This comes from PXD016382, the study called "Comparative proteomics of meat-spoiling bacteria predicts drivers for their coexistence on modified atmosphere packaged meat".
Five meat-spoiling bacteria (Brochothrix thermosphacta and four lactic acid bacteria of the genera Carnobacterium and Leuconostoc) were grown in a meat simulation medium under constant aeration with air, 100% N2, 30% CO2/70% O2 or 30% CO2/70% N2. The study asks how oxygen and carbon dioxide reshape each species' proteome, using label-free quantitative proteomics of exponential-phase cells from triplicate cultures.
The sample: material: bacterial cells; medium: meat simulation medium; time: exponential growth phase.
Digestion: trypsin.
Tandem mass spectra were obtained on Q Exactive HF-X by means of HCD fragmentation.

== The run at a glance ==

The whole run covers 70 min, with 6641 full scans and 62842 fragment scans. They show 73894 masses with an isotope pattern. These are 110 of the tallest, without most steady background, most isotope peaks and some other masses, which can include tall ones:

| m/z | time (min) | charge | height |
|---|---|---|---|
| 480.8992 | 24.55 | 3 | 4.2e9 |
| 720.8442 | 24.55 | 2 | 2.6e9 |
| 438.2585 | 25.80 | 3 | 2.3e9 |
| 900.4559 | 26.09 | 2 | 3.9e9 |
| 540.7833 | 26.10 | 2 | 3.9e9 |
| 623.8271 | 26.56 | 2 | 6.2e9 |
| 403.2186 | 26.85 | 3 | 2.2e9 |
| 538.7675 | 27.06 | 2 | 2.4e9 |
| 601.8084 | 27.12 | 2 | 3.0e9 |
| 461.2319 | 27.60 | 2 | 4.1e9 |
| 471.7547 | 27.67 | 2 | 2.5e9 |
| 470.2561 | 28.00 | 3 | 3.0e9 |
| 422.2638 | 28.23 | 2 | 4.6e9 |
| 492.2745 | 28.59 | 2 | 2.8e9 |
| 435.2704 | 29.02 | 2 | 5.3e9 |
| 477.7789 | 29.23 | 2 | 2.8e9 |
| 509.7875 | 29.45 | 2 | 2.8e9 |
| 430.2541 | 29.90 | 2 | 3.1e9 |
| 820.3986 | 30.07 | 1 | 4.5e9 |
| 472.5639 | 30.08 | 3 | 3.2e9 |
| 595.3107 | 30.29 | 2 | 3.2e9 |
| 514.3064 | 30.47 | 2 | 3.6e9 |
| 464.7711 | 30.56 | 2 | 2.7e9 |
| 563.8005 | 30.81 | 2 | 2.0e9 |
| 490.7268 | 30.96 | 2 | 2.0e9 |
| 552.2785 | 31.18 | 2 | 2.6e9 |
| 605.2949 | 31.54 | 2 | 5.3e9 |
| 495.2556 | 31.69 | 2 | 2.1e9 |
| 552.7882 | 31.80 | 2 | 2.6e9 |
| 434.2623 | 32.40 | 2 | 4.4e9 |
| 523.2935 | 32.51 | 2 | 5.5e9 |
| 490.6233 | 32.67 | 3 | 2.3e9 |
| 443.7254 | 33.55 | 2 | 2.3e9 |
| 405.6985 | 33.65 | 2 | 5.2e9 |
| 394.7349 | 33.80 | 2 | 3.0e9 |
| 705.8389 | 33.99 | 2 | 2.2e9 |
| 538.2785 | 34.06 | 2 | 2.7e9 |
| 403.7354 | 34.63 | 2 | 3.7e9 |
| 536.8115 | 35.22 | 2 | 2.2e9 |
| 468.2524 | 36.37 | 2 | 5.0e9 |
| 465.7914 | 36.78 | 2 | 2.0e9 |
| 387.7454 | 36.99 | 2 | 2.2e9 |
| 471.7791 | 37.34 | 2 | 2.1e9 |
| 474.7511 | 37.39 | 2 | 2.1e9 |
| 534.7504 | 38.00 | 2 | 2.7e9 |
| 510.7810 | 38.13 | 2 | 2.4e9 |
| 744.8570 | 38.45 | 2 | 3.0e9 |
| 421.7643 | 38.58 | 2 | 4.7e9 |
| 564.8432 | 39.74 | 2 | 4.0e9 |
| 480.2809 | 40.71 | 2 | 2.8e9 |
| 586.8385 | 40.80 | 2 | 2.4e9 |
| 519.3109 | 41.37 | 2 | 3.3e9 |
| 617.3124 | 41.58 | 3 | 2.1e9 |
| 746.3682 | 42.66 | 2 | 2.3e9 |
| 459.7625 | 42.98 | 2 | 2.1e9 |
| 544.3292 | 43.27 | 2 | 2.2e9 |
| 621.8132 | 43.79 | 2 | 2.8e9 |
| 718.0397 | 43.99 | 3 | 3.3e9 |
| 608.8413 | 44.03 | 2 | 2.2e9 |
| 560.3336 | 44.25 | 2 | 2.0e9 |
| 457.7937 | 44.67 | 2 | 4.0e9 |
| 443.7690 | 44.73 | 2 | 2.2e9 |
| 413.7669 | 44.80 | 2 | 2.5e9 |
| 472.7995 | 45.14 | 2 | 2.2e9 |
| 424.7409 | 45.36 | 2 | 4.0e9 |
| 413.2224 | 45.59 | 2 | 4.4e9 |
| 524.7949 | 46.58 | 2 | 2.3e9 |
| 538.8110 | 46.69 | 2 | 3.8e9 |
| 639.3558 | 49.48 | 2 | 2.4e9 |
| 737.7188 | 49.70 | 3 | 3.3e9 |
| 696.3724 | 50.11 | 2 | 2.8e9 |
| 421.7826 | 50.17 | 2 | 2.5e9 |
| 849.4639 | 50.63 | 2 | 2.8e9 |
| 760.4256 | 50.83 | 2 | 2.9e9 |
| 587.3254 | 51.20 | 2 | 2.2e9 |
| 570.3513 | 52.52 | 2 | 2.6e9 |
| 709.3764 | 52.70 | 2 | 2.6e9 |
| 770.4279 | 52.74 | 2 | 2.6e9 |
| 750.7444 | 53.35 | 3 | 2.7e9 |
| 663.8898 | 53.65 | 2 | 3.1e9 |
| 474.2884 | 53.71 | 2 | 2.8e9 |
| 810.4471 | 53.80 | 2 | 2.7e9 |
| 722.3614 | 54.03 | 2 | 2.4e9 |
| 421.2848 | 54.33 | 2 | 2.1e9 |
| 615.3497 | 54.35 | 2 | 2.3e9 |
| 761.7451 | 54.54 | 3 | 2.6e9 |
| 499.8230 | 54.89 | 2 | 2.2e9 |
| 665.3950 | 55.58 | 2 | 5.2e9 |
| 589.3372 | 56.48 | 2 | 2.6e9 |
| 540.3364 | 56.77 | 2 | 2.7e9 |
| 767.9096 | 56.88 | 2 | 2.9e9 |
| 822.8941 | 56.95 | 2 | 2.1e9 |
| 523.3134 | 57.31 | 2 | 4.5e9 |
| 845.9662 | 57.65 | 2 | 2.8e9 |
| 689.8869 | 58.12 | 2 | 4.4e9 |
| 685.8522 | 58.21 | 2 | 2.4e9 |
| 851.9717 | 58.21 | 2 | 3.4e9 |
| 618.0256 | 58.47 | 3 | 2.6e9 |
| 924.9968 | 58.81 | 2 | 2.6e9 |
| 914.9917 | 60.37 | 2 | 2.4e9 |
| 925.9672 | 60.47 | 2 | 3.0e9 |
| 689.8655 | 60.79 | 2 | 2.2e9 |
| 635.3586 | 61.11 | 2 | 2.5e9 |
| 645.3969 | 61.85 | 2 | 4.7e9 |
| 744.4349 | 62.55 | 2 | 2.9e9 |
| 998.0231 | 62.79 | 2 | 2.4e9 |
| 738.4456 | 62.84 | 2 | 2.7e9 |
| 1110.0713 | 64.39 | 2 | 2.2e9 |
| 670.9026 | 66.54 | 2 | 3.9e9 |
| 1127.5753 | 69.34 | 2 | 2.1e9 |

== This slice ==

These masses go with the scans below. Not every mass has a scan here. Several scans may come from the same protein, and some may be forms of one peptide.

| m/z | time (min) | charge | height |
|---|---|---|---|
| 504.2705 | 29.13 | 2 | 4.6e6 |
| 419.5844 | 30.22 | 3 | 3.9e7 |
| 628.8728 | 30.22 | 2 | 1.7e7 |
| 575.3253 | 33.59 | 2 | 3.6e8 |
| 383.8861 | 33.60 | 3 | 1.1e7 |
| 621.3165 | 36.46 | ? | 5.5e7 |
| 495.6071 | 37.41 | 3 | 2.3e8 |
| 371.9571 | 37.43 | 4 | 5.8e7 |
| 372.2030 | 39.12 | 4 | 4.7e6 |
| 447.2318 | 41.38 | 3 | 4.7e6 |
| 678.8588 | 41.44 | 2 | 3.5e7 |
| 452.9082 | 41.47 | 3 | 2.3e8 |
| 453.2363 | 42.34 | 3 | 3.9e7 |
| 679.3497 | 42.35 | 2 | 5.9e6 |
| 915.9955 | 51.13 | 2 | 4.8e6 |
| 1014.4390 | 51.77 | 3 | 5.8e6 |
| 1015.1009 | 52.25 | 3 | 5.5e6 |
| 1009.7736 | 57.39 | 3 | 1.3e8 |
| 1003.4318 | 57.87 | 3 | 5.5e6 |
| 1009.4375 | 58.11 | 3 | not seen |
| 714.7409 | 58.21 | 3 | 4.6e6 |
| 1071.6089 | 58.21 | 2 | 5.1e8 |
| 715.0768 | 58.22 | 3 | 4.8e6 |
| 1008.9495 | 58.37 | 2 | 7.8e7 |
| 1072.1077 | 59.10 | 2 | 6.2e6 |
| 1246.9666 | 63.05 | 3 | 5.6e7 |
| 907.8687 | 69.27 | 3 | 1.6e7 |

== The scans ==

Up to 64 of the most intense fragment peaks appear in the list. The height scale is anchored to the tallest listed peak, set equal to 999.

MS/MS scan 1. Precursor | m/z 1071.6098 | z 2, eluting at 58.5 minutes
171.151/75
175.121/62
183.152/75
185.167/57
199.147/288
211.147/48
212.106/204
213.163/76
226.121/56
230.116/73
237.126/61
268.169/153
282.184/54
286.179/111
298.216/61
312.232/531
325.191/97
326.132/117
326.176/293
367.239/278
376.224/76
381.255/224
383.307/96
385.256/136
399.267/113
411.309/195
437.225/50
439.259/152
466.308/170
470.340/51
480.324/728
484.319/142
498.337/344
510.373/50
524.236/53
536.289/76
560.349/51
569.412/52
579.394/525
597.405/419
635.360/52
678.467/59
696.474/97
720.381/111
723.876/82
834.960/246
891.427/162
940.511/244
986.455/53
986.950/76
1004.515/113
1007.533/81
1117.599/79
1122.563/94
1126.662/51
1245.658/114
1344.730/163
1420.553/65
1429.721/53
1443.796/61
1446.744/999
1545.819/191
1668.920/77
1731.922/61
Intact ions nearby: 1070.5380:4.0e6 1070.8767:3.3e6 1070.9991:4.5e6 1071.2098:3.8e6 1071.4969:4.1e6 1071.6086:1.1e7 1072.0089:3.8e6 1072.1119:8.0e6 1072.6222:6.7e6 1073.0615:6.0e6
Peak annotations: y3+ +QTK = 376.224; y5+ +AI = 560.349; y6+ +C[Carbamidomethyl] = 720.381; y9+ +TSV = 1007.533; y10+ +D = 1122.563; y13+ +PNI = 1446.744; y13++ = 723.876; y14+ +V = 1545.819; y16+ +SV = 1731.922; b2+ +VV = 199.147; b3+ +L = 312.232; b5+ +VS = 498.337; b6+ +V = 597.405; b7+ +V = 696.474; y13-NH3+ = 1429.721; b5-H2O+ = 480.324; b6-H2O+ = 579.394; b7-H2O+ = 678.467; a2+ = 171.151; a5+ = 470.340; a6+ = 569.412; VL-CO internal = 185.167; PN internal = 212.106; VL internal = 213.163; QT internal = 230.116; VSV-H2O internal = 268.169; VSV internal = 286.179; PNI internal = 325.191; VLVS internal = 399.267
Proposed peptides:
1) VVLVSVVPNIDTSVC[Carbamidomethyl]AIQTK: 0.99
Probable second peptide in the scan: TYPNPQVVQLISSQIDADR/2 at m/z 1072.56, with y1+ = 175.121; y8+ = 891.427; y9+ = 1004.515; y10+ = 1117.599; y11+ = 1245.658; y12+ = 1344.730; y13+ = 1443.796; b15+ = 1668.920

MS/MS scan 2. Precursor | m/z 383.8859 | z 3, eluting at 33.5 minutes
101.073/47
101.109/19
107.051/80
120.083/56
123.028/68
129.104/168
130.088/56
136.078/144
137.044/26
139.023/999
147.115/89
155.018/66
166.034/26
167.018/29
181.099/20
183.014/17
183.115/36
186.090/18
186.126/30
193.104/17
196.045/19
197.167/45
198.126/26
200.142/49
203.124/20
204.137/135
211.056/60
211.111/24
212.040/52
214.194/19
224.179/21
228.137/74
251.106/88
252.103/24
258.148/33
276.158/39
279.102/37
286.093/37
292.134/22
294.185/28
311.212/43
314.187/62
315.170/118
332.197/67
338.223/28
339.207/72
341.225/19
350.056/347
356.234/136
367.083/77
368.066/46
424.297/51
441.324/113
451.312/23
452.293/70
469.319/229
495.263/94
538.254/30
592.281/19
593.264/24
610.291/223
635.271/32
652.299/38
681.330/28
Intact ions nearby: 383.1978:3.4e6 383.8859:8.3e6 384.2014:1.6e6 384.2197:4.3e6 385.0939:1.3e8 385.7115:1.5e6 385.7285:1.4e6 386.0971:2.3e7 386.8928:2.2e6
Peak annotations: y1+ +K = 147.115; y2+ +G = 204.137; y3+ +Q = 332.197; y4+ +Y = 495.263; y5+ +D = 610.291; y6+ +A = 681.330; b3+ +KIN = 356.234; b4+ +L = 469.319; y1-H2O+ = 129.104; y1-NH3+ = 130.088; y2-H2O+ = 186.126; y3-H2O+ = 314.187; y3-NH3+ = 315.170; y5-H2O+ = 592.281; y5-NH3+ = 593.264; b2-H2O+ = 224.179; b3-H2O+ = 338.223; b3-NH3+ = 339.207; b4-H2O+ = 451.312; b4-NH3+ = 452.293; a1+ = 101.109; a2+ = 214.194; a4+ = 441.324; INL internal = 341.225; imm. Q = 101.073; imm. Y = 136.078
Proposed peptides:
1) KINLADYQGK: 0.99

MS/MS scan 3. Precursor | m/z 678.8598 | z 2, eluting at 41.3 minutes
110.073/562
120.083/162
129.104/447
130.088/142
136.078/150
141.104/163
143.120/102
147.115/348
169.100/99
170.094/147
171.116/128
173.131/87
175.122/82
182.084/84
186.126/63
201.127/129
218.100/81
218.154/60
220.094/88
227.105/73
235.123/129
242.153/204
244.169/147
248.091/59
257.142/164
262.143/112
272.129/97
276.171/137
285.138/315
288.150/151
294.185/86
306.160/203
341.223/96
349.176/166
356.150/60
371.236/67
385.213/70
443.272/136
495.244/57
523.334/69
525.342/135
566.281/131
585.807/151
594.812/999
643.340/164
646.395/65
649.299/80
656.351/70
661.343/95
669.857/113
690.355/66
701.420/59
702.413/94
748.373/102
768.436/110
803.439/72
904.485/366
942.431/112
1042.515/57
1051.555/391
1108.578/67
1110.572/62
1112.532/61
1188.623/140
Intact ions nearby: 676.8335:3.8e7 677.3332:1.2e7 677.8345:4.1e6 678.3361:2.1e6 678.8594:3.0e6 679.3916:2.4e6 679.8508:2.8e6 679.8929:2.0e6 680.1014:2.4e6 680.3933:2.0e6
Peak annotations: y1+ +K = 147.115; y2+ +D = 262.143; y3+ +S = 349.176; y6+ +NNL = 690.355; y7+ +L = 803.439; y8+ +T = 904.485; y9+ +F = 1051.555; y10+ +H = 1188.623; y10++ = 594.812; y11++ +P = 643.340; b2+ +AP = 169.100; b3+ +H = 306.160; y1-H2O+ = 129.104; y1-NH3+ = 130.088; y10-H2O++ = 585.807; b3-H2O+ = 288.150; a2+ = 141.104; precursor-H2O++ = 669.857; LS-CO internal = 173.131; LS internal = 201.127; PH internal = 235.123; HF-CO internal = 257.142; HF internal = 285.138; imm. H = 110.073; imm. F = 120.083
Proposed peptides:
1) APHFTLNNLSDK: 0.99

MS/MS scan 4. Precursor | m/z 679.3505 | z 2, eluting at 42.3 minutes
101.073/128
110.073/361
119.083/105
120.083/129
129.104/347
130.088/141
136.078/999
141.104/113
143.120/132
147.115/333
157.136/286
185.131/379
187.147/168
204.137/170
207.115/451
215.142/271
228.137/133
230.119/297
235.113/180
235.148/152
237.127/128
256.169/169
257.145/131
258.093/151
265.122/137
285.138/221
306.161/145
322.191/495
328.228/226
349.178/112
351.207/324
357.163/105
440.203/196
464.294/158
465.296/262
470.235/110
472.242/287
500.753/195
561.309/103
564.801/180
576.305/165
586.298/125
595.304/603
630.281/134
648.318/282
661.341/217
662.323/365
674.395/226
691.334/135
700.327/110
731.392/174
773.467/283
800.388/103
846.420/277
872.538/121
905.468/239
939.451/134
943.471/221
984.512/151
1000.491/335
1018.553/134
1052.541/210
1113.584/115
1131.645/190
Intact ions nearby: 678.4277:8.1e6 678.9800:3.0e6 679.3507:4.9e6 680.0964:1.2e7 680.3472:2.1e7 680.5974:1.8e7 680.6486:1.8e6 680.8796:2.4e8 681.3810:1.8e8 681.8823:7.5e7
Compared with scan 3, this peptide measures about 0.98 Da heavier. Shared peaks include scan 3's b3+, y1+ and y3+. Shifted by that mass, divided by the ion's charge: that scan's y6+ to 691.334, y8+ to 905.468, y9+ to 1052.541, y10++ to 595.304.
Peak annotations: y1+ +K = 147.115; y3+ +SD = 349.178; y5+ +NL = 576.305; y6+ +N[Deamidated] = 691.334; y8+ +TL = 905.468; y9+ +F = 1052.541; y10++ +H = 595.304; b3+ +APH = 306.161; y1-H2O+ = 129.104; y1-NH3+ = 130.088; y10-H2O++ = 586.298; a2+ = 141.104; imm. H = 110.073; imm. F = 120.083
Proposed peptides:
1) APHFTLN[Deamidated]NLSDK: 0.95

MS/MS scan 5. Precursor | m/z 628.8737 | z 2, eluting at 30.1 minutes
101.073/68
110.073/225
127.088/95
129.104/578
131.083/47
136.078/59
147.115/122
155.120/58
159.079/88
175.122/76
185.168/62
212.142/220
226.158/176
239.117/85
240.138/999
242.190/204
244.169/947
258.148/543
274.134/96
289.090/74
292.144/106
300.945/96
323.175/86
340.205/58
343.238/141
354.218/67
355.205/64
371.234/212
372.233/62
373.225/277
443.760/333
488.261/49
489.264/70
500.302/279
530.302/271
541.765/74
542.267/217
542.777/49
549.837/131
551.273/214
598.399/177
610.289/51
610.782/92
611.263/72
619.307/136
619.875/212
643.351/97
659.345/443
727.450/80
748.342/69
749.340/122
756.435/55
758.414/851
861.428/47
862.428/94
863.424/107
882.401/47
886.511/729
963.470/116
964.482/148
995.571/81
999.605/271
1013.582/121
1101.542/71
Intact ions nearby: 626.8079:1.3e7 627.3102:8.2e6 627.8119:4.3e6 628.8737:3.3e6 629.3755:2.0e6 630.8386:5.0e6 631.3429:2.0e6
Peak annotations: y1+ +K = 147.115; y2+ +P = 244.169; y3+ +Q = 372.233; y5+ +GT = 530.302; y6+ +E = 659.345; y7+ +V = 758.414; y8+ +K = 886.511; y8++ = 443.760; y9+ +I = 999.605; y9++ = 500.302; y10++ +V = 549.837; b2+ +GT = 159.079; b3+ +V = 258.148; b4+ +I = 371.234; b6+ +KV = 598.399; b7+ +E = 727.450; b10+ +GTQ = 1013.582; y1-H2O+ = 129.104; y2-H2O+ = 226.158; y3-H2O+ = 354.218; y3-NH3+ = 355.205; b3-H2O+ = 240.138; b10-H2O+ = 995.571; a2+ = 131.083; a4+ = 343.238; IK internal = 242.190; imm. Q = 101.073
Proposed peptides:
1) GTVIKVEGTQPK: 0.99

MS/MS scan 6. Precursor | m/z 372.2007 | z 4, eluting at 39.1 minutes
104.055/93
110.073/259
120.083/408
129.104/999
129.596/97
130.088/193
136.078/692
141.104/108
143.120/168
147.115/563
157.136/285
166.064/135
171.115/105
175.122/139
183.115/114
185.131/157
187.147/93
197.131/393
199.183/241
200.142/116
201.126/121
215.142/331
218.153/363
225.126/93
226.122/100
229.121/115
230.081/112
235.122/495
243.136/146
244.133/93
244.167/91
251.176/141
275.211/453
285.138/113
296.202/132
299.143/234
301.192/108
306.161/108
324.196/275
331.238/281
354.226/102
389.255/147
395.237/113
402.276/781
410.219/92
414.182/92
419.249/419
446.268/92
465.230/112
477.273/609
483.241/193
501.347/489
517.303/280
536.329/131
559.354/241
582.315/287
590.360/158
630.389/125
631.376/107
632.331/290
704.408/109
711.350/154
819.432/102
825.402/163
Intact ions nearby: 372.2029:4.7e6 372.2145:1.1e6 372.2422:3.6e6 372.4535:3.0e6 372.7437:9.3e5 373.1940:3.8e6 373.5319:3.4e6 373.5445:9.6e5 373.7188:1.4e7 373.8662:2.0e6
Against scan 4, this peptide measures about 128.09 Da heavier. Shared peaks include that scan's b3+ and y1+. Moved by the same mass: that scan's y3+ to 477.273 (y4+ here), y5+ to 704.408 (y6+ here), y6+ to 819.432 (y7+ here).
Peak annotations: y1+ +K = 147.115; y2+ +K = 275.211; y4+ +SD = 477.273; y5+ +L = 590.360; y6+ +N = 704.408; y7+ +N[Deamidated] = 819.432; y7++ = 410.219; b3+ +APH = 306.161; y1-H2O+ = 129.104; y1-NH3+ = 130.088; y2-NH3++ = 129.596; y10-NH3++ = 582.315; a2+ = 141.104; PHFT internal = 483.241; imm. H = 110.073; imm. F = 120.083
Proposed peptides:
1) APHFTLN[Deamidated]NLSDKK: 0.85
2) APHFTLNN[Deamidated]LSDKK: 0.15

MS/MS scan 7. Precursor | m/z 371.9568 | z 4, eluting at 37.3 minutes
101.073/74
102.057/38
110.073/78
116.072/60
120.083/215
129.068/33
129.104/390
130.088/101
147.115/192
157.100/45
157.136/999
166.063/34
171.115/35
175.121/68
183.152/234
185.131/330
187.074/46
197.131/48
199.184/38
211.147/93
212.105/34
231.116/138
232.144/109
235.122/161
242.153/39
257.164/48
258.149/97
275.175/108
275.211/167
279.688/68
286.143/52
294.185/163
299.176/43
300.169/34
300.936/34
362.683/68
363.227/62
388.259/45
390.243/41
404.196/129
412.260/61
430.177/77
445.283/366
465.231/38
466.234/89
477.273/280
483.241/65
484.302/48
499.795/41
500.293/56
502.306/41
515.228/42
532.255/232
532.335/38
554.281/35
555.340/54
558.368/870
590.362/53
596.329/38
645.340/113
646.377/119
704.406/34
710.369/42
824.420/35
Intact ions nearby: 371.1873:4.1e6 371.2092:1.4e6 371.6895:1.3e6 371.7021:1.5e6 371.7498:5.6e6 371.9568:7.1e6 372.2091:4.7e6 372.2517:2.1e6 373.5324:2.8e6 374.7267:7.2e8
Compared with scan 6, the neutral mass is about 0.98 Da lighter. Recurring here: scan 6's y1+, y2+, y4+, y5+ and y6+.
Peak annotations: y1+ +K = 147.115; y2+ +K = 275.211; y3+ +D = 390.243; y4+ +S = 477.273; y5+ +L = 590.362; y6+ +N = 704.406; b5+ = 554.281; y1-H2O+ = 129.104; y1-NH3+ = 130.088; imm. H = 110.073; imm. F = 120.083
Proposed peptides:
1) APHFTLNNLSDKK: 0.99

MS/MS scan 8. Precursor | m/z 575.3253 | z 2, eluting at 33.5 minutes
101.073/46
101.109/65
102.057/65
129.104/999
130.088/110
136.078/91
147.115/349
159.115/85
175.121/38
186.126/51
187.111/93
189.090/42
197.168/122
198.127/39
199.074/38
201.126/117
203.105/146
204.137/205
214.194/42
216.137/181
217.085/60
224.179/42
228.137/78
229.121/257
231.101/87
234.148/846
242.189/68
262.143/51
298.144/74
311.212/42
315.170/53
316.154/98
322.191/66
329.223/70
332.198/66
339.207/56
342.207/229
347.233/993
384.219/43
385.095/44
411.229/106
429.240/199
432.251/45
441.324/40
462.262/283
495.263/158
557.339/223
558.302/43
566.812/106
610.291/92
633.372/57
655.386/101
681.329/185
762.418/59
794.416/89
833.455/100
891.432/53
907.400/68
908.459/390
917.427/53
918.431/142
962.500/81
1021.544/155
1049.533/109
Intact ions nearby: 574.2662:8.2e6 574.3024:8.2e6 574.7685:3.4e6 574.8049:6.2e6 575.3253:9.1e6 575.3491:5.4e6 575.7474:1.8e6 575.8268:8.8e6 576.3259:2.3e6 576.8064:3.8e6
Same neutral mass as scan 2, in a different charge state and at about the same time. The peaks in common include that scan's y1+, y2+, y3+, y4+, y5+ and y6+.
Peak annotations: y1+ +K = 147.115; y2+ +G = 204.137; y3+ +Q = 332.198; y4+ +Y = 495.263; y5+ +D = 610.291; y6+ +A = 681.329; y7+ +L = 794.416; y8+ +N = 908.459; y9+ +I = 1021.544; b2+ +KI = 242.189; b6+ = 655.386; y1-H2O+ = 129.104; y1-NH3+ = 130.088; y2-H2O+ = 186.126; y2-NH3+ = 187.111; y3-NH3+ = 315.170; y8-NH3+ = 891.432; b2-H2O+ = 224.179; b3-NH3+ = 339.207; a1+ = 101.109; a2+ = 214.194; precursor-NH3++ = 566.812; imm. Q = 101.073; imm. Y = 136.078
Proposed peptides:
1) KINLADYQGK: 0.99

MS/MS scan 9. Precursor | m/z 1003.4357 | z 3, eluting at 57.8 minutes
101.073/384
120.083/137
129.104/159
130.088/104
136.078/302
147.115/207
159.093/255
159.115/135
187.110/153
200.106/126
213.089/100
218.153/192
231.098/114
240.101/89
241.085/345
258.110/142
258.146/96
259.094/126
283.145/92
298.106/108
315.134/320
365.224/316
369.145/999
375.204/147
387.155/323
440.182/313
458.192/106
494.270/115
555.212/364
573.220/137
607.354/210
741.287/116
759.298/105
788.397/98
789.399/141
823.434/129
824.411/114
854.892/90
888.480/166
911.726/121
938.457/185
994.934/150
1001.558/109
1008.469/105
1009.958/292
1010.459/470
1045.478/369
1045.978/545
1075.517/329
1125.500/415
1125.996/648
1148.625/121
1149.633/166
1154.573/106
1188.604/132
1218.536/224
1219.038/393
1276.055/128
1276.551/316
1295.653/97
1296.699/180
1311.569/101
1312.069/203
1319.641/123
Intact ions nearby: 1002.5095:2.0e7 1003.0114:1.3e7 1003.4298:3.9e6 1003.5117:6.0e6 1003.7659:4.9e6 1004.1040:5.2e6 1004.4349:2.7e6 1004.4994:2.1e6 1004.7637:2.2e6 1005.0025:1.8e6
Peak annotations: y1+ +K = 147.115; y2+ +A = 218.153; y3+ +F = 365.224; y4+ +E = 494.270; y5+ +L = 607.354; y7+ +TD = 823.434; y8+ +D = 938.457; y9+ +H = 1075.517; y10+ +L = 1188.604; y11+ +M = 1319.641; y14++ +EME = 854.892; y18++ = 1009.958; y19++ +A = 1045.478; y20++ +C[Carbamidomethyl] = 1125.500; y21++ +W = 1218.536; y22++ +D = 1276.055; y23++ +A = 1311.569; b2+ +EE = 259.094; b3+ +Q = 387.155; b4+ +A = 458.192; b5+ +D = 573.220; b6+ +W = 759.298; y1-H2O+ = 129.104; y1-NH3+ = 130.088; b2-H2O+ = 241.085; b3-H2O+ = 369.145; b4-H2O+ = 440.182; b5-H2O+ = 555.212; b6-H2O+ = 741.287; a2+ = 231.098; QA internal = 200.106; EQ-H2O internal = 240.101; EQ internal = 258.110; QAD internal = 315.134; imm. Q = 101.073; imm. F = 120.083; imm. W = 159.093; y18++ 13C = 1010.459; y19++ 13C = 1045.978; y20++ 13C = 1125.996; y21++ 13C = 1219.038; y22++ 13C = 1276.551; y23++ 13C = 1312.069
Proposed peptides:
1) EEQADWC[Carbamidomethyl]AGN[Ammonia-loss]GVEMEMLHDTDLEFAK: 0.70

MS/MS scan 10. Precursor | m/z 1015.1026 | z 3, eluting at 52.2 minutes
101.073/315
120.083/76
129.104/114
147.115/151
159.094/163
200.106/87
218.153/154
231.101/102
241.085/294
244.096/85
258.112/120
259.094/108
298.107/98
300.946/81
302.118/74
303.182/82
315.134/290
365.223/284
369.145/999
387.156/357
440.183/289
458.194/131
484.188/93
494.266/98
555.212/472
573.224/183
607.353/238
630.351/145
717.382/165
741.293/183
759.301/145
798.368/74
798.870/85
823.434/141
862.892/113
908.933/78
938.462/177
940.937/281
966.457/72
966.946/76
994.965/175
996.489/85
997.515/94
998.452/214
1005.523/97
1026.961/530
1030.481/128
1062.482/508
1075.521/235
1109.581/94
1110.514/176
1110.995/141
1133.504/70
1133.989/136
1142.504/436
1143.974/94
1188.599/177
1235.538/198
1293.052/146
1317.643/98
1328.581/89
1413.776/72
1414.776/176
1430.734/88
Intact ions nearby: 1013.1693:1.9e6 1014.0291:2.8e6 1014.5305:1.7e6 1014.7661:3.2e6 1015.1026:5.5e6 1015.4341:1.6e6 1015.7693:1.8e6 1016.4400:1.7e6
Peak annotations: y1+ +K = 147.115; y2+ +A = 218.153; y3+ +F = 365.223; y4+ +E = 494.266; y5+ +L = 607.353; y7+ +TD = 823.434; y8+ +D = 938.462; y9+ +H = 1075.521; y10+ +L = 1188.599; y13++ +MEM[Oxidation] = 798.368; y14++ +E = 862.892; y16++ +GV = 940.937; y17++ +N[Deamidated] = 998.452; y18++ +G = 1026.961; y19++ +A = 1062.482; y20++ +C[Carbamidomethyl] = 1142.504; y21++ +W = 1235.538; y22++ +D = 1293.052; y23++ +A = 1328.581; b2+ +EE = 259.094; b3+ +Q = 387.156; b4+ +A = 458.194; b5+ +D = 573.224; b6+ +W = 759.301; y1-H2O+ = 129.104; y11-H2O+ = 1317.643; y16-CH4SO++ = 908.933; y17-CH4SO++ = 966.457; y18-CH4SO++ = 994.965; y19-CH4SO++ = 1030.481; y20-NH3++ = 1133.989; b2-H2O+ = 241.085; b3-H2O+ = 369.145; b4-H2O+ = 440.183; b5-H2O+ = 555.212; b6-H2O+ = 741.293; a2+ = 231.101; QA internal = 200.106; AGN[Deamidated] internal = 244.096; EQ internal = 258.112; DW internal = 302.118; QAD internal = 315.134; imm. Q = 101.073; imm. F = 120.083; imm. W = 159.094; y13++ 13C = 798.870
Proposed peptides:
1) EEQADWC[Carbamidomethyl]AGN[Deamidated]GVEMEM[Oxidation]LHDTDLEFAK as its M+1 isotope: 0.90

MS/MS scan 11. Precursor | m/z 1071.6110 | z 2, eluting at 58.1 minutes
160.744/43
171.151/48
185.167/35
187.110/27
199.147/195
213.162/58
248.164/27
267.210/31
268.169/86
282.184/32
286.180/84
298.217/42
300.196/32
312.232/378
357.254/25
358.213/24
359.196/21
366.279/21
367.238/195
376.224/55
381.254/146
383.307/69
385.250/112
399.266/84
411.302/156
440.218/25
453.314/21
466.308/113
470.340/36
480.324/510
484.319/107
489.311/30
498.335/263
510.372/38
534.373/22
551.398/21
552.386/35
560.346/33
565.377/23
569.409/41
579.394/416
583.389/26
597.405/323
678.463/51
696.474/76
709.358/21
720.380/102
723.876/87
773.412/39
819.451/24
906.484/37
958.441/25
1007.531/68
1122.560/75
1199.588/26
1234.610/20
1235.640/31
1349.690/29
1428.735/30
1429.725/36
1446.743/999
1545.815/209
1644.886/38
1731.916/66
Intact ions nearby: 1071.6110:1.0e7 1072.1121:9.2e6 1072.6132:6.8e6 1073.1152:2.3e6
The same precursor as scan 1 and at about the same time. The peaks in common include that scan's y5+, y6+, y9+, y10+, y13+, y13++, y14+ and y16+.
Peak annotations: y2+ +TK = 248.164; y3+ +Q = 376.224; y4+ +I = 489.311; y5+ +A = 560.346; y6+ +C[Carbamidomethyl] = 720.380; y7+ +V = 819.451; y8+ +S = 906.484; y9+ +T = 1007.531; y10+ +D = 1122.560; y11+ +I = 1235.640; y12+ +N = 1349.690; y13+ +P = 1446.743; y13++ = 723.876; y14+ +V = 1545.815; y14++ = 773.412; y15+ +V = 1644.886; y16+ +S = 1731.916; b2+ +VV = 199.147; b3+ +L = 312.232; b4+ +V = 411.302; b5+ +S = 498.335; b6+ +V = 597.405; b7+ +V = 696.474; y3-H2O+ = 358.213; y3-NH3+ = 359.196; y13-H2O+ = 1428.735; y13-NH3+ = 1429.725; b5-H2O+ = 480.324; b6-H2O+ = 579.394; b7-H2O+ = 678.463; a2+ = 171.151; a4+ = 383.307; a5+ = 470.340; a6+ = 569.409; VL-CO internal = 185.167; VS internal = 187.110; VL internal = 213.162; VSV-H2O internal = 268.169; LVS-H2O internal = 282.184; VSV internal = 286.180; LVS internal = 300.196; VSVV internal = 385.250; VLVS internal = 399.266; PNID internal = 440.218
Proposed peptides:
1) VVLVSVVPNIDTSVC[Carbamidomethyl]AIQTK: 0.99

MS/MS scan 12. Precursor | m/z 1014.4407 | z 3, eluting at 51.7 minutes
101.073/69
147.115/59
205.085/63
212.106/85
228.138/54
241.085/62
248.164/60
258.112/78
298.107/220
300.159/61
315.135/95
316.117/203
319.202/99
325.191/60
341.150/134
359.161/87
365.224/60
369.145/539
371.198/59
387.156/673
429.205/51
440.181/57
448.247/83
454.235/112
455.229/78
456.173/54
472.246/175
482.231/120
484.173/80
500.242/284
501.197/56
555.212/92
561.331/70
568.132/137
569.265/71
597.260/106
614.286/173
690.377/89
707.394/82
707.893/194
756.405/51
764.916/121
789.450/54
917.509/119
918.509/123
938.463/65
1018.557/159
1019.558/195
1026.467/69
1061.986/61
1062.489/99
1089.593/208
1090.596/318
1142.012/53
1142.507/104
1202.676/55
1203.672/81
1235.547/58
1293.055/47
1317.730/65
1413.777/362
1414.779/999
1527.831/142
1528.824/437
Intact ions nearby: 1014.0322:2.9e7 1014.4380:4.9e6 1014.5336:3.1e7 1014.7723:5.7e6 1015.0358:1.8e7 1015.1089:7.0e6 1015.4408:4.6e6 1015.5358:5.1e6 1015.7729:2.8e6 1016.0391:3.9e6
Peak annotations: y1+ +K = 147.115; y3+ +FA = 365.224; y8+ = 938.463; y18++ = 1026.467; y19++ +A = 1061.986; y20++ +C[Carbamidomethyl] = 1142.012; b3+ +EEQ = 387.156; b2-H2O+ = 241.085; b3-H2O+ = 369.145; b4-H2O+ = 440.181; b5-H2O+ = 555.212; a3+ = 359.161; QAD internal = 315.135; imm. Q = 101.073; y19++ 13C = 1062.489; y20++ 13C = 1142.507
Proposed peptides:
1) EEQADWC[Carbamidomethyl]AGNGVEMEM[Oxidation]LHDTDLEFAK: 0.50
2) EEQADWC[Carbamidomethyl]AGNGVEM[Oxidation]EMLHDTDLEFAK: 0.40
Probable second peptide in the scan: EADAINPNLATGAVELEATK/2 at m/z 1014.03, with y2+ = 248.164; b3+ = 316.117; y3+ = 319.202; y4+ = 448.247; b5+ = 500.242; y5+ = 561.331; b6+ = 614.286; y6+ = 690.377; y7+ = 789.450; y9+ = 917.509; y10+ = 1018.557; y11+ = 1089.593; y12+ = 1202.676; y14+ = 1413.777; y15+ = 1527.831

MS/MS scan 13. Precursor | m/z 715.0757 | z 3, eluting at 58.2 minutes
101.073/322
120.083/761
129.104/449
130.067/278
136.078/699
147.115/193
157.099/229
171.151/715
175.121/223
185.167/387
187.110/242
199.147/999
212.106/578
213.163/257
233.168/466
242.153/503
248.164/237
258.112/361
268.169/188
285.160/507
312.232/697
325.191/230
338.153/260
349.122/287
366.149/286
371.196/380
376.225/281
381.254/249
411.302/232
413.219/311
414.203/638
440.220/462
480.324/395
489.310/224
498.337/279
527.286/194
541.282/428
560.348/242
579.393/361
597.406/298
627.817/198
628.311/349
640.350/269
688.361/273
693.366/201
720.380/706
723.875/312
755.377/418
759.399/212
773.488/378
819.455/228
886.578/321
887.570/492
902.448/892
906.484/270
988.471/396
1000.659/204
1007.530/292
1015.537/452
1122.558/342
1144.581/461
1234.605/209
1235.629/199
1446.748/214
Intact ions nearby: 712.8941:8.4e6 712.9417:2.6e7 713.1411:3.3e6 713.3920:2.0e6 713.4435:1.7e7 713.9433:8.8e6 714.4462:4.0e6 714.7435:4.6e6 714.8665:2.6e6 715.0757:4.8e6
Peak annotations: y1+ +K = 147.115; y2+ +T = 248.164; y3+ +Q = 376.225; y4+ +I = 489.310; y5+ +A = 560.348; y6+ +C[Carbamidomethyl] = 720.380; y7+ +V = 819.455; y8+ +S = 906.484; y9+ +T = 1007.530; y10+ +D = 1122.558; y13+ +PNI = 1446.748; y13++ = 723.875; b2+ +VV = 199.147; b3+ +L = 312.232; b4+ +V = 411.302; b5+ +S = 498.337; b6+ +V = 597.406; y1-H2O+ = 129.104; b5-H2O+ = 480.324; b6-H2O+ = 579.393; a2+ = 171.151; PNI internal = 325.191; PNID internal = 440.220; imm. Q = 101.073
Proposed peptides:
1) VVLVSVVPNIDTSVC[Carbamidomethyl]AIQTK as its M+1 isotope: 0.99

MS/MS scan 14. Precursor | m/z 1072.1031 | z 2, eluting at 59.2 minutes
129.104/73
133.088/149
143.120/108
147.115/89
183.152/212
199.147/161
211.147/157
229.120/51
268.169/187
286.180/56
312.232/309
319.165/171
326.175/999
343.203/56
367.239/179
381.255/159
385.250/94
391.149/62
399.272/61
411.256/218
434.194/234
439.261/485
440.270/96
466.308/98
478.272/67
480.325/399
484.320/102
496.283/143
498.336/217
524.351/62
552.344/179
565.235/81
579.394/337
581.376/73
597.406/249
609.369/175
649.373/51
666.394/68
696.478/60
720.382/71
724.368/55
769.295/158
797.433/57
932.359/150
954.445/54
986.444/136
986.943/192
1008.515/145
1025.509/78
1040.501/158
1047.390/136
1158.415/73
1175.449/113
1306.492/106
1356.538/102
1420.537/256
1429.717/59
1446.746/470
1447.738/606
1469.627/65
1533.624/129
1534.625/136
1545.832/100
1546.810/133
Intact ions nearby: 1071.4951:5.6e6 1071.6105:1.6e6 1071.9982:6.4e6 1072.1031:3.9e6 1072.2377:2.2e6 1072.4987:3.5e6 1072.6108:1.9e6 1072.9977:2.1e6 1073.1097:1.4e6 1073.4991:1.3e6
Peak annotations: y1+ +K = 147.115; y6+ = 720.382; y13+ = 1447.738; y13++ = 724.368; y14+ +V = 1546.810; b2+ +VV = 199.147; b3+ +L = 312.232; b5+ +VS = 498.336; b6+ +V = 597.406; b7+ +V = 696.478; y1-H2O+ = 129.104; y13-H2O+ = 1429.717; b5-H2O+ = 480.325; b6-H2O+ = 579.394; VSV-H2O internal = 268.169; VSV internal = 286.180; PN[Deamidated]I internal = 326.175; IQT internal = 343.203; VSVV internal = 385.250
Proposed peptides:
1) VVLVSVVPN[Deamidated]IDTSVC[Carbamidomethyl]AIQTK: 0.30

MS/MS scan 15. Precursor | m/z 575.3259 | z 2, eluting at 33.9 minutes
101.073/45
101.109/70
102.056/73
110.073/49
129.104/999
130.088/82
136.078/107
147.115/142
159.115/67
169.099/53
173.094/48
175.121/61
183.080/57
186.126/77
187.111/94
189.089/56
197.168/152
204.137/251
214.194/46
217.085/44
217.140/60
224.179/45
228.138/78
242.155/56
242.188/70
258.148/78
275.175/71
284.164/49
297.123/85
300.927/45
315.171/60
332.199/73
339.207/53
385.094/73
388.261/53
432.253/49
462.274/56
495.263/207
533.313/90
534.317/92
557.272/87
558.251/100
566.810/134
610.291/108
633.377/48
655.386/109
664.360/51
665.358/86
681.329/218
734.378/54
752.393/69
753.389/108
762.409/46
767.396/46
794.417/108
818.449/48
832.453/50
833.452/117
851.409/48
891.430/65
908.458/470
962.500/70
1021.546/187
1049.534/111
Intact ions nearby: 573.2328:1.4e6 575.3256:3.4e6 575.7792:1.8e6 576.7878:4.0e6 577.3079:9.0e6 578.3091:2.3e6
The same precursor as scan 8 and at about the same time. Recurring here: scan 8's y2+, y3+, y4+, y5+, y6+, y7+, y8+ and y9+.
Peak annotations: y1+ +K = 147.115; y2+ +G = 204.137; y3+ +Q = 332.199; y4+ +Y = 495.263; y5+ +D = 610.291; y6+ +A = 681.329; y7+ +L = 794.417; y8+ +N = 908.458; y9+ +I = 1021.546; b2+ +KI = 242.188; b6+ = 655.386; b7+ +Y = 818.449; y1-H2O+ = 129.104; y1-NH3+ = 130.088; y2-H2O+ = 186.126; y2-NH3+ = 187.111; y3-NH3+ = 315.171; y8-NH3+ = 891.430; b2-H2O+ = 224.179; b3-NH3+ = 339.207; a1+ = 101.109; a2+ = 214.194; precursor-NH3++ = 566.810; IN internal = 228.138; imm. Q = 101.073; imm. Y = 136.078
Proposed peptides:
1) KINLADYQGK: 0.99

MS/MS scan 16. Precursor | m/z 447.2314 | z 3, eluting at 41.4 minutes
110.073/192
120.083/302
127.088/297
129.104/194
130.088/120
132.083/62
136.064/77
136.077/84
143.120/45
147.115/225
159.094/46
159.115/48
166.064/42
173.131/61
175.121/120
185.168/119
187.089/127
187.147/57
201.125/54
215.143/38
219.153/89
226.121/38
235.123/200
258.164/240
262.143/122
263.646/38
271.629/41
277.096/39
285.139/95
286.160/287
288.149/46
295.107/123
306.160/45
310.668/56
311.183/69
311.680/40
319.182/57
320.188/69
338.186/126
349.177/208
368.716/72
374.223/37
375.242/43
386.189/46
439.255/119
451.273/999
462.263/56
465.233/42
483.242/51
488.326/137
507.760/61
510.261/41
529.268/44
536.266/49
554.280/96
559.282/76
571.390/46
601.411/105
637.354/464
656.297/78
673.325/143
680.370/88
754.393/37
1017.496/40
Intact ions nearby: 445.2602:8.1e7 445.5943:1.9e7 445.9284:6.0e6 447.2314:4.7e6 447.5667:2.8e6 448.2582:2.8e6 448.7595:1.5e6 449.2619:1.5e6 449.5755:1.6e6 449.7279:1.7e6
Relative to scan 3, the neutral mass is about 17.03 Da lighter. Recurring here: scan 3's b3+, y1+, y2+ and y3+. Moved by the same mass: scan 3's y6+ to 673.325.
Peak annotations: y1+ +K = 147.115; y2+ +D = 262.143; y3+ +S = 349.177; y4+ +L = 462.263; y5+ +N[Ammonia-loss] = 559.282; y6+ +N = 673.325; b3+ +APH = 306.160; b5+ +FT = 554.280; y1-H2O+ = 129.104; y1-NH3+ = 130.088; y5-NH3++ = 271.629; y6-NH3+ = 656.297; y9-NH3+ = 1017.496; b3-H2O+ = 288.149; b5-H2O+ = 536.266; HFT internal = 386.189; PHFT internal = 483.242; imm. H = 110.073; imm. F = 120.083
Proposed peptides:
1) APHFTLNN[Ammonia-loss]LSDK: 0.55
2) APHFTLN[Ammonia-loss]NLSDK: 0.20

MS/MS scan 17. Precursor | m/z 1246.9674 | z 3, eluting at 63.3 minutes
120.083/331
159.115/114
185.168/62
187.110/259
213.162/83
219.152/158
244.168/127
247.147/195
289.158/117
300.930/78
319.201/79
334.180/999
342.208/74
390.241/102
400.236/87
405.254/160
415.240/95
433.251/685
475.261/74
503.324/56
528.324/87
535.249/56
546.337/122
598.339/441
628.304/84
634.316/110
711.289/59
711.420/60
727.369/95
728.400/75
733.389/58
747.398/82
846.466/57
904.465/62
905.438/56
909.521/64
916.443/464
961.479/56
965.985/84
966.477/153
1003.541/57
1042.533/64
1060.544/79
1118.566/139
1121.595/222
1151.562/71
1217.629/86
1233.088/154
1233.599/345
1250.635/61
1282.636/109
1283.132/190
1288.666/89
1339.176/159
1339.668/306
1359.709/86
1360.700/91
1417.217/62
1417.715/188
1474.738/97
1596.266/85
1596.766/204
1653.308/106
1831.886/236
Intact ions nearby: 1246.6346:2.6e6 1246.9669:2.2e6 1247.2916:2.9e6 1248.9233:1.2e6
Peak annotations: y3+ +ATK = 319.201; y4+ +A = 390.241; y5+ +L = 503.324; y9+ = 909.521; y11+ +PD = 1121.595; y12+ +E = 1250.635; y14+ +SH = 1474.738; y17+ +PEM = 1831.886; y17++ = 916.443; y18++ +V = 965.985; y21++ +EEI = 1151.562; y22++ +Y = 1233.088; y23++ +V = 1282.636; y24++ +L = 1339.176; y26++ +GV = 1417.217; y29++ +DQD = 1596.266; b2+ +SV = 187.110; b3+ +F = 334.180; b4+ +V = 433.251; b5+ +I = 546.337; b8+ +DQD = 904.465; b9+ +G = 961.479; b10+ +V = 1060.544; y12-NH3+ = 1233.599; b4-H2O+ = 415.240; b5-H2O+ = 528.324; b10-H2O+ = 1042.533; a2+ = 159.115; a4+ = 405.254; VI-CO internal = 185.168; VI internal = 213.162; VF-CO internal = 219.152; VF internal = 247.147; EIV internal = 342.208; FVID internal = 475.261; YEEI internal = 535.249; PEMSHE internal = 711.289; imm. F = 120.083; y23++ 13C = 1283.132; y24++ 13C = 1339.668; y26++ 13C = 1417.715; y29++ 13C = 1596.766
Proposed peptides:
1) SVFVIDQDGVLVYEEIVPEMSHEPDYTAALAATK as its M+2 isotope: 0.99

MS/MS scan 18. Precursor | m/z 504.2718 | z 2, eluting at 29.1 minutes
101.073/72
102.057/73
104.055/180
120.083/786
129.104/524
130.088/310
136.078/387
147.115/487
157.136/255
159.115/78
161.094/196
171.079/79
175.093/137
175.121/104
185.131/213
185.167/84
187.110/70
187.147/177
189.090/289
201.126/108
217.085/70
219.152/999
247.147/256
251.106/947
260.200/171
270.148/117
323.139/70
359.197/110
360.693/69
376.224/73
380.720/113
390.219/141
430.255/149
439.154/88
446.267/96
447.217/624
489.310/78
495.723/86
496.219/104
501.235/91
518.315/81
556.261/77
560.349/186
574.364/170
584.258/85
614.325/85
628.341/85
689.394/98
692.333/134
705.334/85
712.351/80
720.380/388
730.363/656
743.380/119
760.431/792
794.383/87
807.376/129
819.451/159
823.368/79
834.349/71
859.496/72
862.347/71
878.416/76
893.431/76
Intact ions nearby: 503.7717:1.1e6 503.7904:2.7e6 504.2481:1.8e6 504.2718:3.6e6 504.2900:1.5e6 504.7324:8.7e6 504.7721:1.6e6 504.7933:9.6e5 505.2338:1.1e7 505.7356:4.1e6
Compared with scan 1, the neutral mass is about 1134.68 Da lighter. Shared peaks include scan 1's y3+, y5+ and y6+.
Peak annotations: y1+ +K = 147.115; y3+ +QT = 376.224; y4+ +I = 489.310; y5+ +A = 560.349; y6+ +C[Carbamidomethyl] = 720.380; y6++ = 360.693; y7+ +V = 819.451; b2+ +TS = 189.090; y1-H2O+ = 129.104; y1-NH3+ = 130.088; y3-NH3+ = 359.197; b2-H2O+ = 171.079; b3-H2O+ = 270.148; a2+ = 161.094; imm. Q = 101.073
Proposed peptides:
1) TSVC[Carbamidomethyl]AIQTK: 0.99

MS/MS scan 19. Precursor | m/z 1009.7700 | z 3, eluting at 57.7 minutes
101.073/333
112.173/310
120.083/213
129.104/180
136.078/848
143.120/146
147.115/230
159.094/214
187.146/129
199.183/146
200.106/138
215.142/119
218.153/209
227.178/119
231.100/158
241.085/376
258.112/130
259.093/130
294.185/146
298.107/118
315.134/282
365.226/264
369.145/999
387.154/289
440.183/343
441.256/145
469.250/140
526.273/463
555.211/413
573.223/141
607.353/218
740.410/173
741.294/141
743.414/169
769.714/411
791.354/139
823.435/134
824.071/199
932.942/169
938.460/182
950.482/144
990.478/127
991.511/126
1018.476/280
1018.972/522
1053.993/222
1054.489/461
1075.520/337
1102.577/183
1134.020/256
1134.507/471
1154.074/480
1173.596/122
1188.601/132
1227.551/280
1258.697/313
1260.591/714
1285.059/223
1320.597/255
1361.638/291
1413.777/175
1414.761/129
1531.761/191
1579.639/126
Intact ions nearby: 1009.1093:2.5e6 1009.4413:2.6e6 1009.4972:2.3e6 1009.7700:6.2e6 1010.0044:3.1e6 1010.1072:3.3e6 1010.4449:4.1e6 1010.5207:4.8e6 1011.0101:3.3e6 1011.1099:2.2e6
Peak annotations: y1+ +K = 147.115; y2+ +A = 218.153; y3+ +F = 365.226; y5+ +LE = 607.353; y7+ +TD = 823.435; y8+ +D = 938.460; y9+ +H = 1075.520; y10+ +L = 1188.601; y16++ = 932.942; y18++ +GN[Deamidated] = 1018.972; y19++ +A = 1054.489; y20++ +C[Carbamidomethyl] = 1134.507; y21++ +W = 1227.551; y22++ +D = 1285.059; y23++ +A = 1320.597; b2+ +EE = 259.093; b3+ +Q = 387.154; b5+ +AD = 573.223; y1-H2O+ = 129.104; b2-H2O+ = 241.085; b3-H2O+ = 369.145; b4-H2O+ = 440.183; b5-H2O+ = 555.211; b6-H2O+ = 741.294; a2+ = 231.100; QAD internal = 315.134; imm. Q = 101.073; imm. F = 120.083; imm. W = 159.094
Proposed peptides:
1) EEQADWC[Carbamidomethyl]AGN[Deamidated]GVEMEMLHDTDLEFAK as its M+1 isotope: 0.90

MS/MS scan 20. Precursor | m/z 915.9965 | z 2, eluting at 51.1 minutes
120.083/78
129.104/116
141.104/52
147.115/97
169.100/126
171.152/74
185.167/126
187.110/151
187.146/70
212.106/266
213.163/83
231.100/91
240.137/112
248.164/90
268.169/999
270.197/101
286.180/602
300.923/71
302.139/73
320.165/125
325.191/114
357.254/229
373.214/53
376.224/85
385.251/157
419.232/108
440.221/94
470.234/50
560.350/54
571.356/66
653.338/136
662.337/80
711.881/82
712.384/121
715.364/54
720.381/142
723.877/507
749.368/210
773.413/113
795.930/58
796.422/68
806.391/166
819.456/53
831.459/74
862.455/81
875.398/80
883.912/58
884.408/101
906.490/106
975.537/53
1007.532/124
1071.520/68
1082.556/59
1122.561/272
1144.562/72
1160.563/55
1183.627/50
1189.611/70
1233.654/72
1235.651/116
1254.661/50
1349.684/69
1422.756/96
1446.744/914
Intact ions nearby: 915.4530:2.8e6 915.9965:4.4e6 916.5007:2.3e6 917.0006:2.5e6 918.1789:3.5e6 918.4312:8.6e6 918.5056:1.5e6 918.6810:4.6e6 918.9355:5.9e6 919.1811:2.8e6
Compared with scan 1, this peptide measures about 311.23 Da lighter. The peaks in common include scan 1's y3+, y5+, y6+, y9+, y10+, y13+ and y13++. Shifted by that mass: that scan's b5+ to 187.110 (b2+ here), b6+ to 286.180 (b3+ here), b7+ to 385.251 (b4+ here).
Peak annotations: y1+ +K = 147.115; y2+ +T = 248.164; y3+ +Q = 376.224; y5+ +AI = 560.350; y6+ +C[Carbamidomethyl] = 720.381; y7+ +V = 819.456; y8+ +S = 906.490; y9+ +T = 1007.532; y10+ +D = 1122.561; y11+ +I = 1235.651; y12+ +N = 1349.684; y13+ +P = 1446.744; y13++ = 723.877; y14++ +V = 773.413; b2+ +VS = 187.110; b3+ +V = 286.180; b4+ +V = 385.251; y1-H2O+ = 129.104; y13-NH3++ = 715.364; b2-H2O+ = 169.100; b3-H2O+ = 268.169; a4+ = 357.254; PN internal = 212.106; PNI internal = 325.191; PNID internal = 440.221
Proposed peptides:
1) VSVVPNIDTSVC[Carbamidomethyl]AIQTK: 0.99

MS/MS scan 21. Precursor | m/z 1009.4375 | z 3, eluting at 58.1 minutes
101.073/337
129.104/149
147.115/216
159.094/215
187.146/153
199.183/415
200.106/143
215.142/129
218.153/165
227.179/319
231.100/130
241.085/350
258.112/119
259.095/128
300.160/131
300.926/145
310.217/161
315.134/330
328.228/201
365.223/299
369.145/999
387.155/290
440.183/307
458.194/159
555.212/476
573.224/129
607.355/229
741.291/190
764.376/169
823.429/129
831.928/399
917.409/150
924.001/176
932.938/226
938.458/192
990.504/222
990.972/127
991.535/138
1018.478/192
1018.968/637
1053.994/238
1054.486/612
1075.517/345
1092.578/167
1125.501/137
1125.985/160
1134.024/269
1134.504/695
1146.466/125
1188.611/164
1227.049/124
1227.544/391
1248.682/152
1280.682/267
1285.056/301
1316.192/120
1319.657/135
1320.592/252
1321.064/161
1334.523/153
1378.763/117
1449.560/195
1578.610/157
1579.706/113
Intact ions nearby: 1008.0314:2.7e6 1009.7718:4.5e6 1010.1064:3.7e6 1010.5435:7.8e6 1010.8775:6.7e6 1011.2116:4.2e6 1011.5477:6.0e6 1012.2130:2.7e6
Peak annotations: y1+ +K = 147.115; y2+ +A = 218.153; y3+ +F = 365.223; y5+ +LE = 607.355; y7+ +TD = 823.429; y8+ +D = 938.458; y9+ +H = 1075.517; y10+ +L = 1188.611; y11+ +M = 1319.657; y16++ = 932.938; y18++ +GN[Deamidated] = 1018.968; y19++ +A = 1054.486; y20++ +C[Carbamidomethyl] = 1134.504; y21++ +W = 1227.544; y22++ +D = 1285.056; y23++ +A = 1320.592; b2+ +EE = 259.095; b3+ +Q = 387.155; b4+ +A = 458.194; b5+ +D = 573.224; b14+ = 1578.610; y1-H2O+ = 129.104; y20-H2O++ = 1125.501; y20-NH3++ = 1125.985; b2-H2O+ = 241.085; b3-H2O+ = 369.145; b4-H2O+ = 440.183; b5-H2O+ = 555.212; b6-H2O+ = 741.291; a2+ = 231.100; QA internal = 200.106; EQ internal = 258.112; QAD internal = 315.134; imm. Q = 101.073; imm. W = 159.094
Proposed peptides:
1) EEQADWC[Carbamidomethyl]AGN[Deamidated]GVEMEMLHDTDLEFAK: 0.95

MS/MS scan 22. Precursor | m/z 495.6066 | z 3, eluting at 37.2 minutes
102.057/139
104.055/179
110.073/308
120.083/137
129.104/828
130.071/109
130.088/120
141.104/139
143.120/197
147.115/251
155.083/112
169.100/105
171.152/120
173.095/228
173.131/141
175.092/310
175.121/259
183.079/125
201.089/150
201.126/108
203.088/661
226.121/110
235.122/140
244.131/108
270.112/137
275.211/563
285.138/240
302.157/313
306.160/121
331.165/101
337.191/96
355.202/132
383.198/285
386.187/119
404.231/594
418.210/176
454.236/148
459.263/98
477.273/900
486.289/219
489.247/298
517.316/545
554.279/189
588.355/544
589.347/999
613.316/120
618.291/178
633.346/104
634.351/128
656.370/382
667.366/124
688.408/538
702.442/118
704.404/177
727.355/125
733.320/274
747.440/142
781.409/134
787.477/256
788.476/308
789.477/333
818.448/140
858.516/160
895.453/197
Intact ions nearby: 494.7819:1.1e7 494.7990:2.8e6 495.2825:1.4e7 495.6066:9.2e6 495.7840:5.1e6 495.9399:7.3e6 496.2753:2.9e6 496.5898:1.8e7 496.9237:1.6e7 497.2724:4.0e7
Same neutral mass as scan 7, at another charge and at about the same time. The peaks in common include scan 7's b5+, y1+, y2+, y4+ and y6+.
Peak annotations: y1+ +K = 147.115; y2+ +K = 275.211; y4+ +SD = 477.273; y6+ +NL = 704.404; y7+ +N = 818.448; b2+ +AP = 169.100; b3+ +H = 306.160; b5+ +FT = 554.279; b6+ +L = 667.366; b7+ +N = 781.409; b8+ +N = 895.453; y1-H2O+ = 129.104; y1-NH3+ = 130.088; y4-H2O+ = 459.263; a2+ = 141.104; SDK internal = 331.165; HFT internal = 386.187; imm. H = 110.073; imm. F = 120.083
Proposed peptides:
1) APHFTLNNLSDKK: 0.99
Probable second peptide in the scan: KIDALDVDEAQDR/3 at m/z 496.59, with y1+ = 175.121; y3+ = 418.210; y4+ = 489.247; y5+ = 618.291; b6+ = 656.370; y6+ = 733.320

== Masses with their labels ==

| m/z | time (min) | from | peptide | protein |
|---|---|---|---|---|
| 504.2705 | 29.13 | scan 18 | TSVC[Carbamidomethyl]AIQTK | tpx |
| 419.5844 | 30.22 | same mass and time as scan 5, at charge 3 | GTVIKVEGTQPK | tpx |
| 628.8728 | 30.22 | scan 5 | GTVIKVEGTQPK | tpx |
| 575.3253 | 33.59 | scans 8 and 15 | KINLADYQGK | tpx |
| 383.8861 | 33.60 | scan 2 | KINLADYQGK | tpx |
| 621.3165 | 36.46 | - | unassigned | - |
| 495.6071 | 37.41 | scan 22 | APHFTLNNLSDKK | tpx |
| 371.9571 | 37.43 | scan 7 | APHFTLNNLSDKK | tpx |
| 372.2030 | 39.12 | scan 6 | APHFTLN[Deamidated]NLSDKK (site uncertain) | tpx |
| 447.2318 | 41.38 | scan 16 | APHFTLNN[Ammonia-loss]LSDK (uncertain) | tpx, if the peptide is right |
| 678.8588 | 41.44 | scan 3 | APHFTLNNLSDK | tpx |
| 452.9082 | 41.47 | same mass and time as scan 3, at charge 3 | APHFTLNNLSDK | tpx |
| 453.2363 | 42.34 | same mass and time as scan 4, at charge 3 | APHFTLN[Deamidated]NLSDK | tpx |
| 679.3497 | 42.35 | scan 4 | APHFTLN[Deamidated]NLSDK | tpx |
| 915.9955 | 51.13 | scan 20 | VSVVPNIDTSVC[Carbamidomethyl]AIQTK | tpx |
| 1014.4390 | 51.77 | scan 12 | EEQADWC[Carbamidomethyl]AGNGVEMEM[Oxidation]LHDTDLEFAK (site uncertain) | tpx |
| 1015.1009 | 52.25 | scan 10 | EEQADWC[Carbamidomethyl]AGN[Deamidated]GVEMEM[Oxidation]LHDTDLEFAK as its M+1 isotope | tpx |
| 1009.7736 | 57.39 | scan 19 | EEQADWC[Carbamidomethyl]AGN[Deamidated]GVEMEMLHDTDLEFAK as its M+1 isotope | tpx |
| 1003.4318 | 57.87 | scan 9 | EEQADWC[Carbamidomethyl]AGN[Ammonia-loss]GVEMEMLHDTDLEFAK (uncertain) | tpx, if the peptide is right |
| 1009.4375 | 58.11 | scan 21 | EEQADWC[Carbamidomethyl]AGN[Deamidated]GVEMEMLHDTDLEFAK | tpx |
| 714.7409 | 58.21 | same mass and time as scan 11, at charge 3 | VVLVSVVPNIDTSVC[Carbamidomethyl]AIQTK | tpx |
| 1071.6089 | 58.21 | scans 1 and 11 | VVLVSVVPNIDTSVC[Carbamidomethyl]AIQTK | tpx |
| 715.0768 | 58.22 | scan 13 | VVLVSVVPNIDTSVC[Carbamidomethyl]AIQTK as its M+1 isotope | tpx |
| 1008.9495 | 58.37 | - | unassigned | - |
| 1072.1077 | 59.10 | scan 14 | VVLVSVVPN[Deamidated]IDTSVC[Carbamidomethyl]AIQTK (only a guess) | tpx, if the peptide is right |
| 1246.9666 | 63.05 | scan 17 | SVFVIDQDGVLVYEEIVPEMSHEPDYTAALAATK as its M+2 isotope | tpx |
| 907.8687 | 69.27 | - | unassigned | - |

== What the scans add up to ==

- Scans 1, 2, 3, 4, 5, 6, 7, 8, 10, 11, 12, 13, 15, 17, 18, 19, 20, 21 and 22: 9 peptides of Thiol peroxidase (tpx, A0AAW9K8T2). These scans cover residues 7-18, 23-64, 87-112 and 127-160 of its 163 residues. Scans 9, 14 and 16 may belong here too.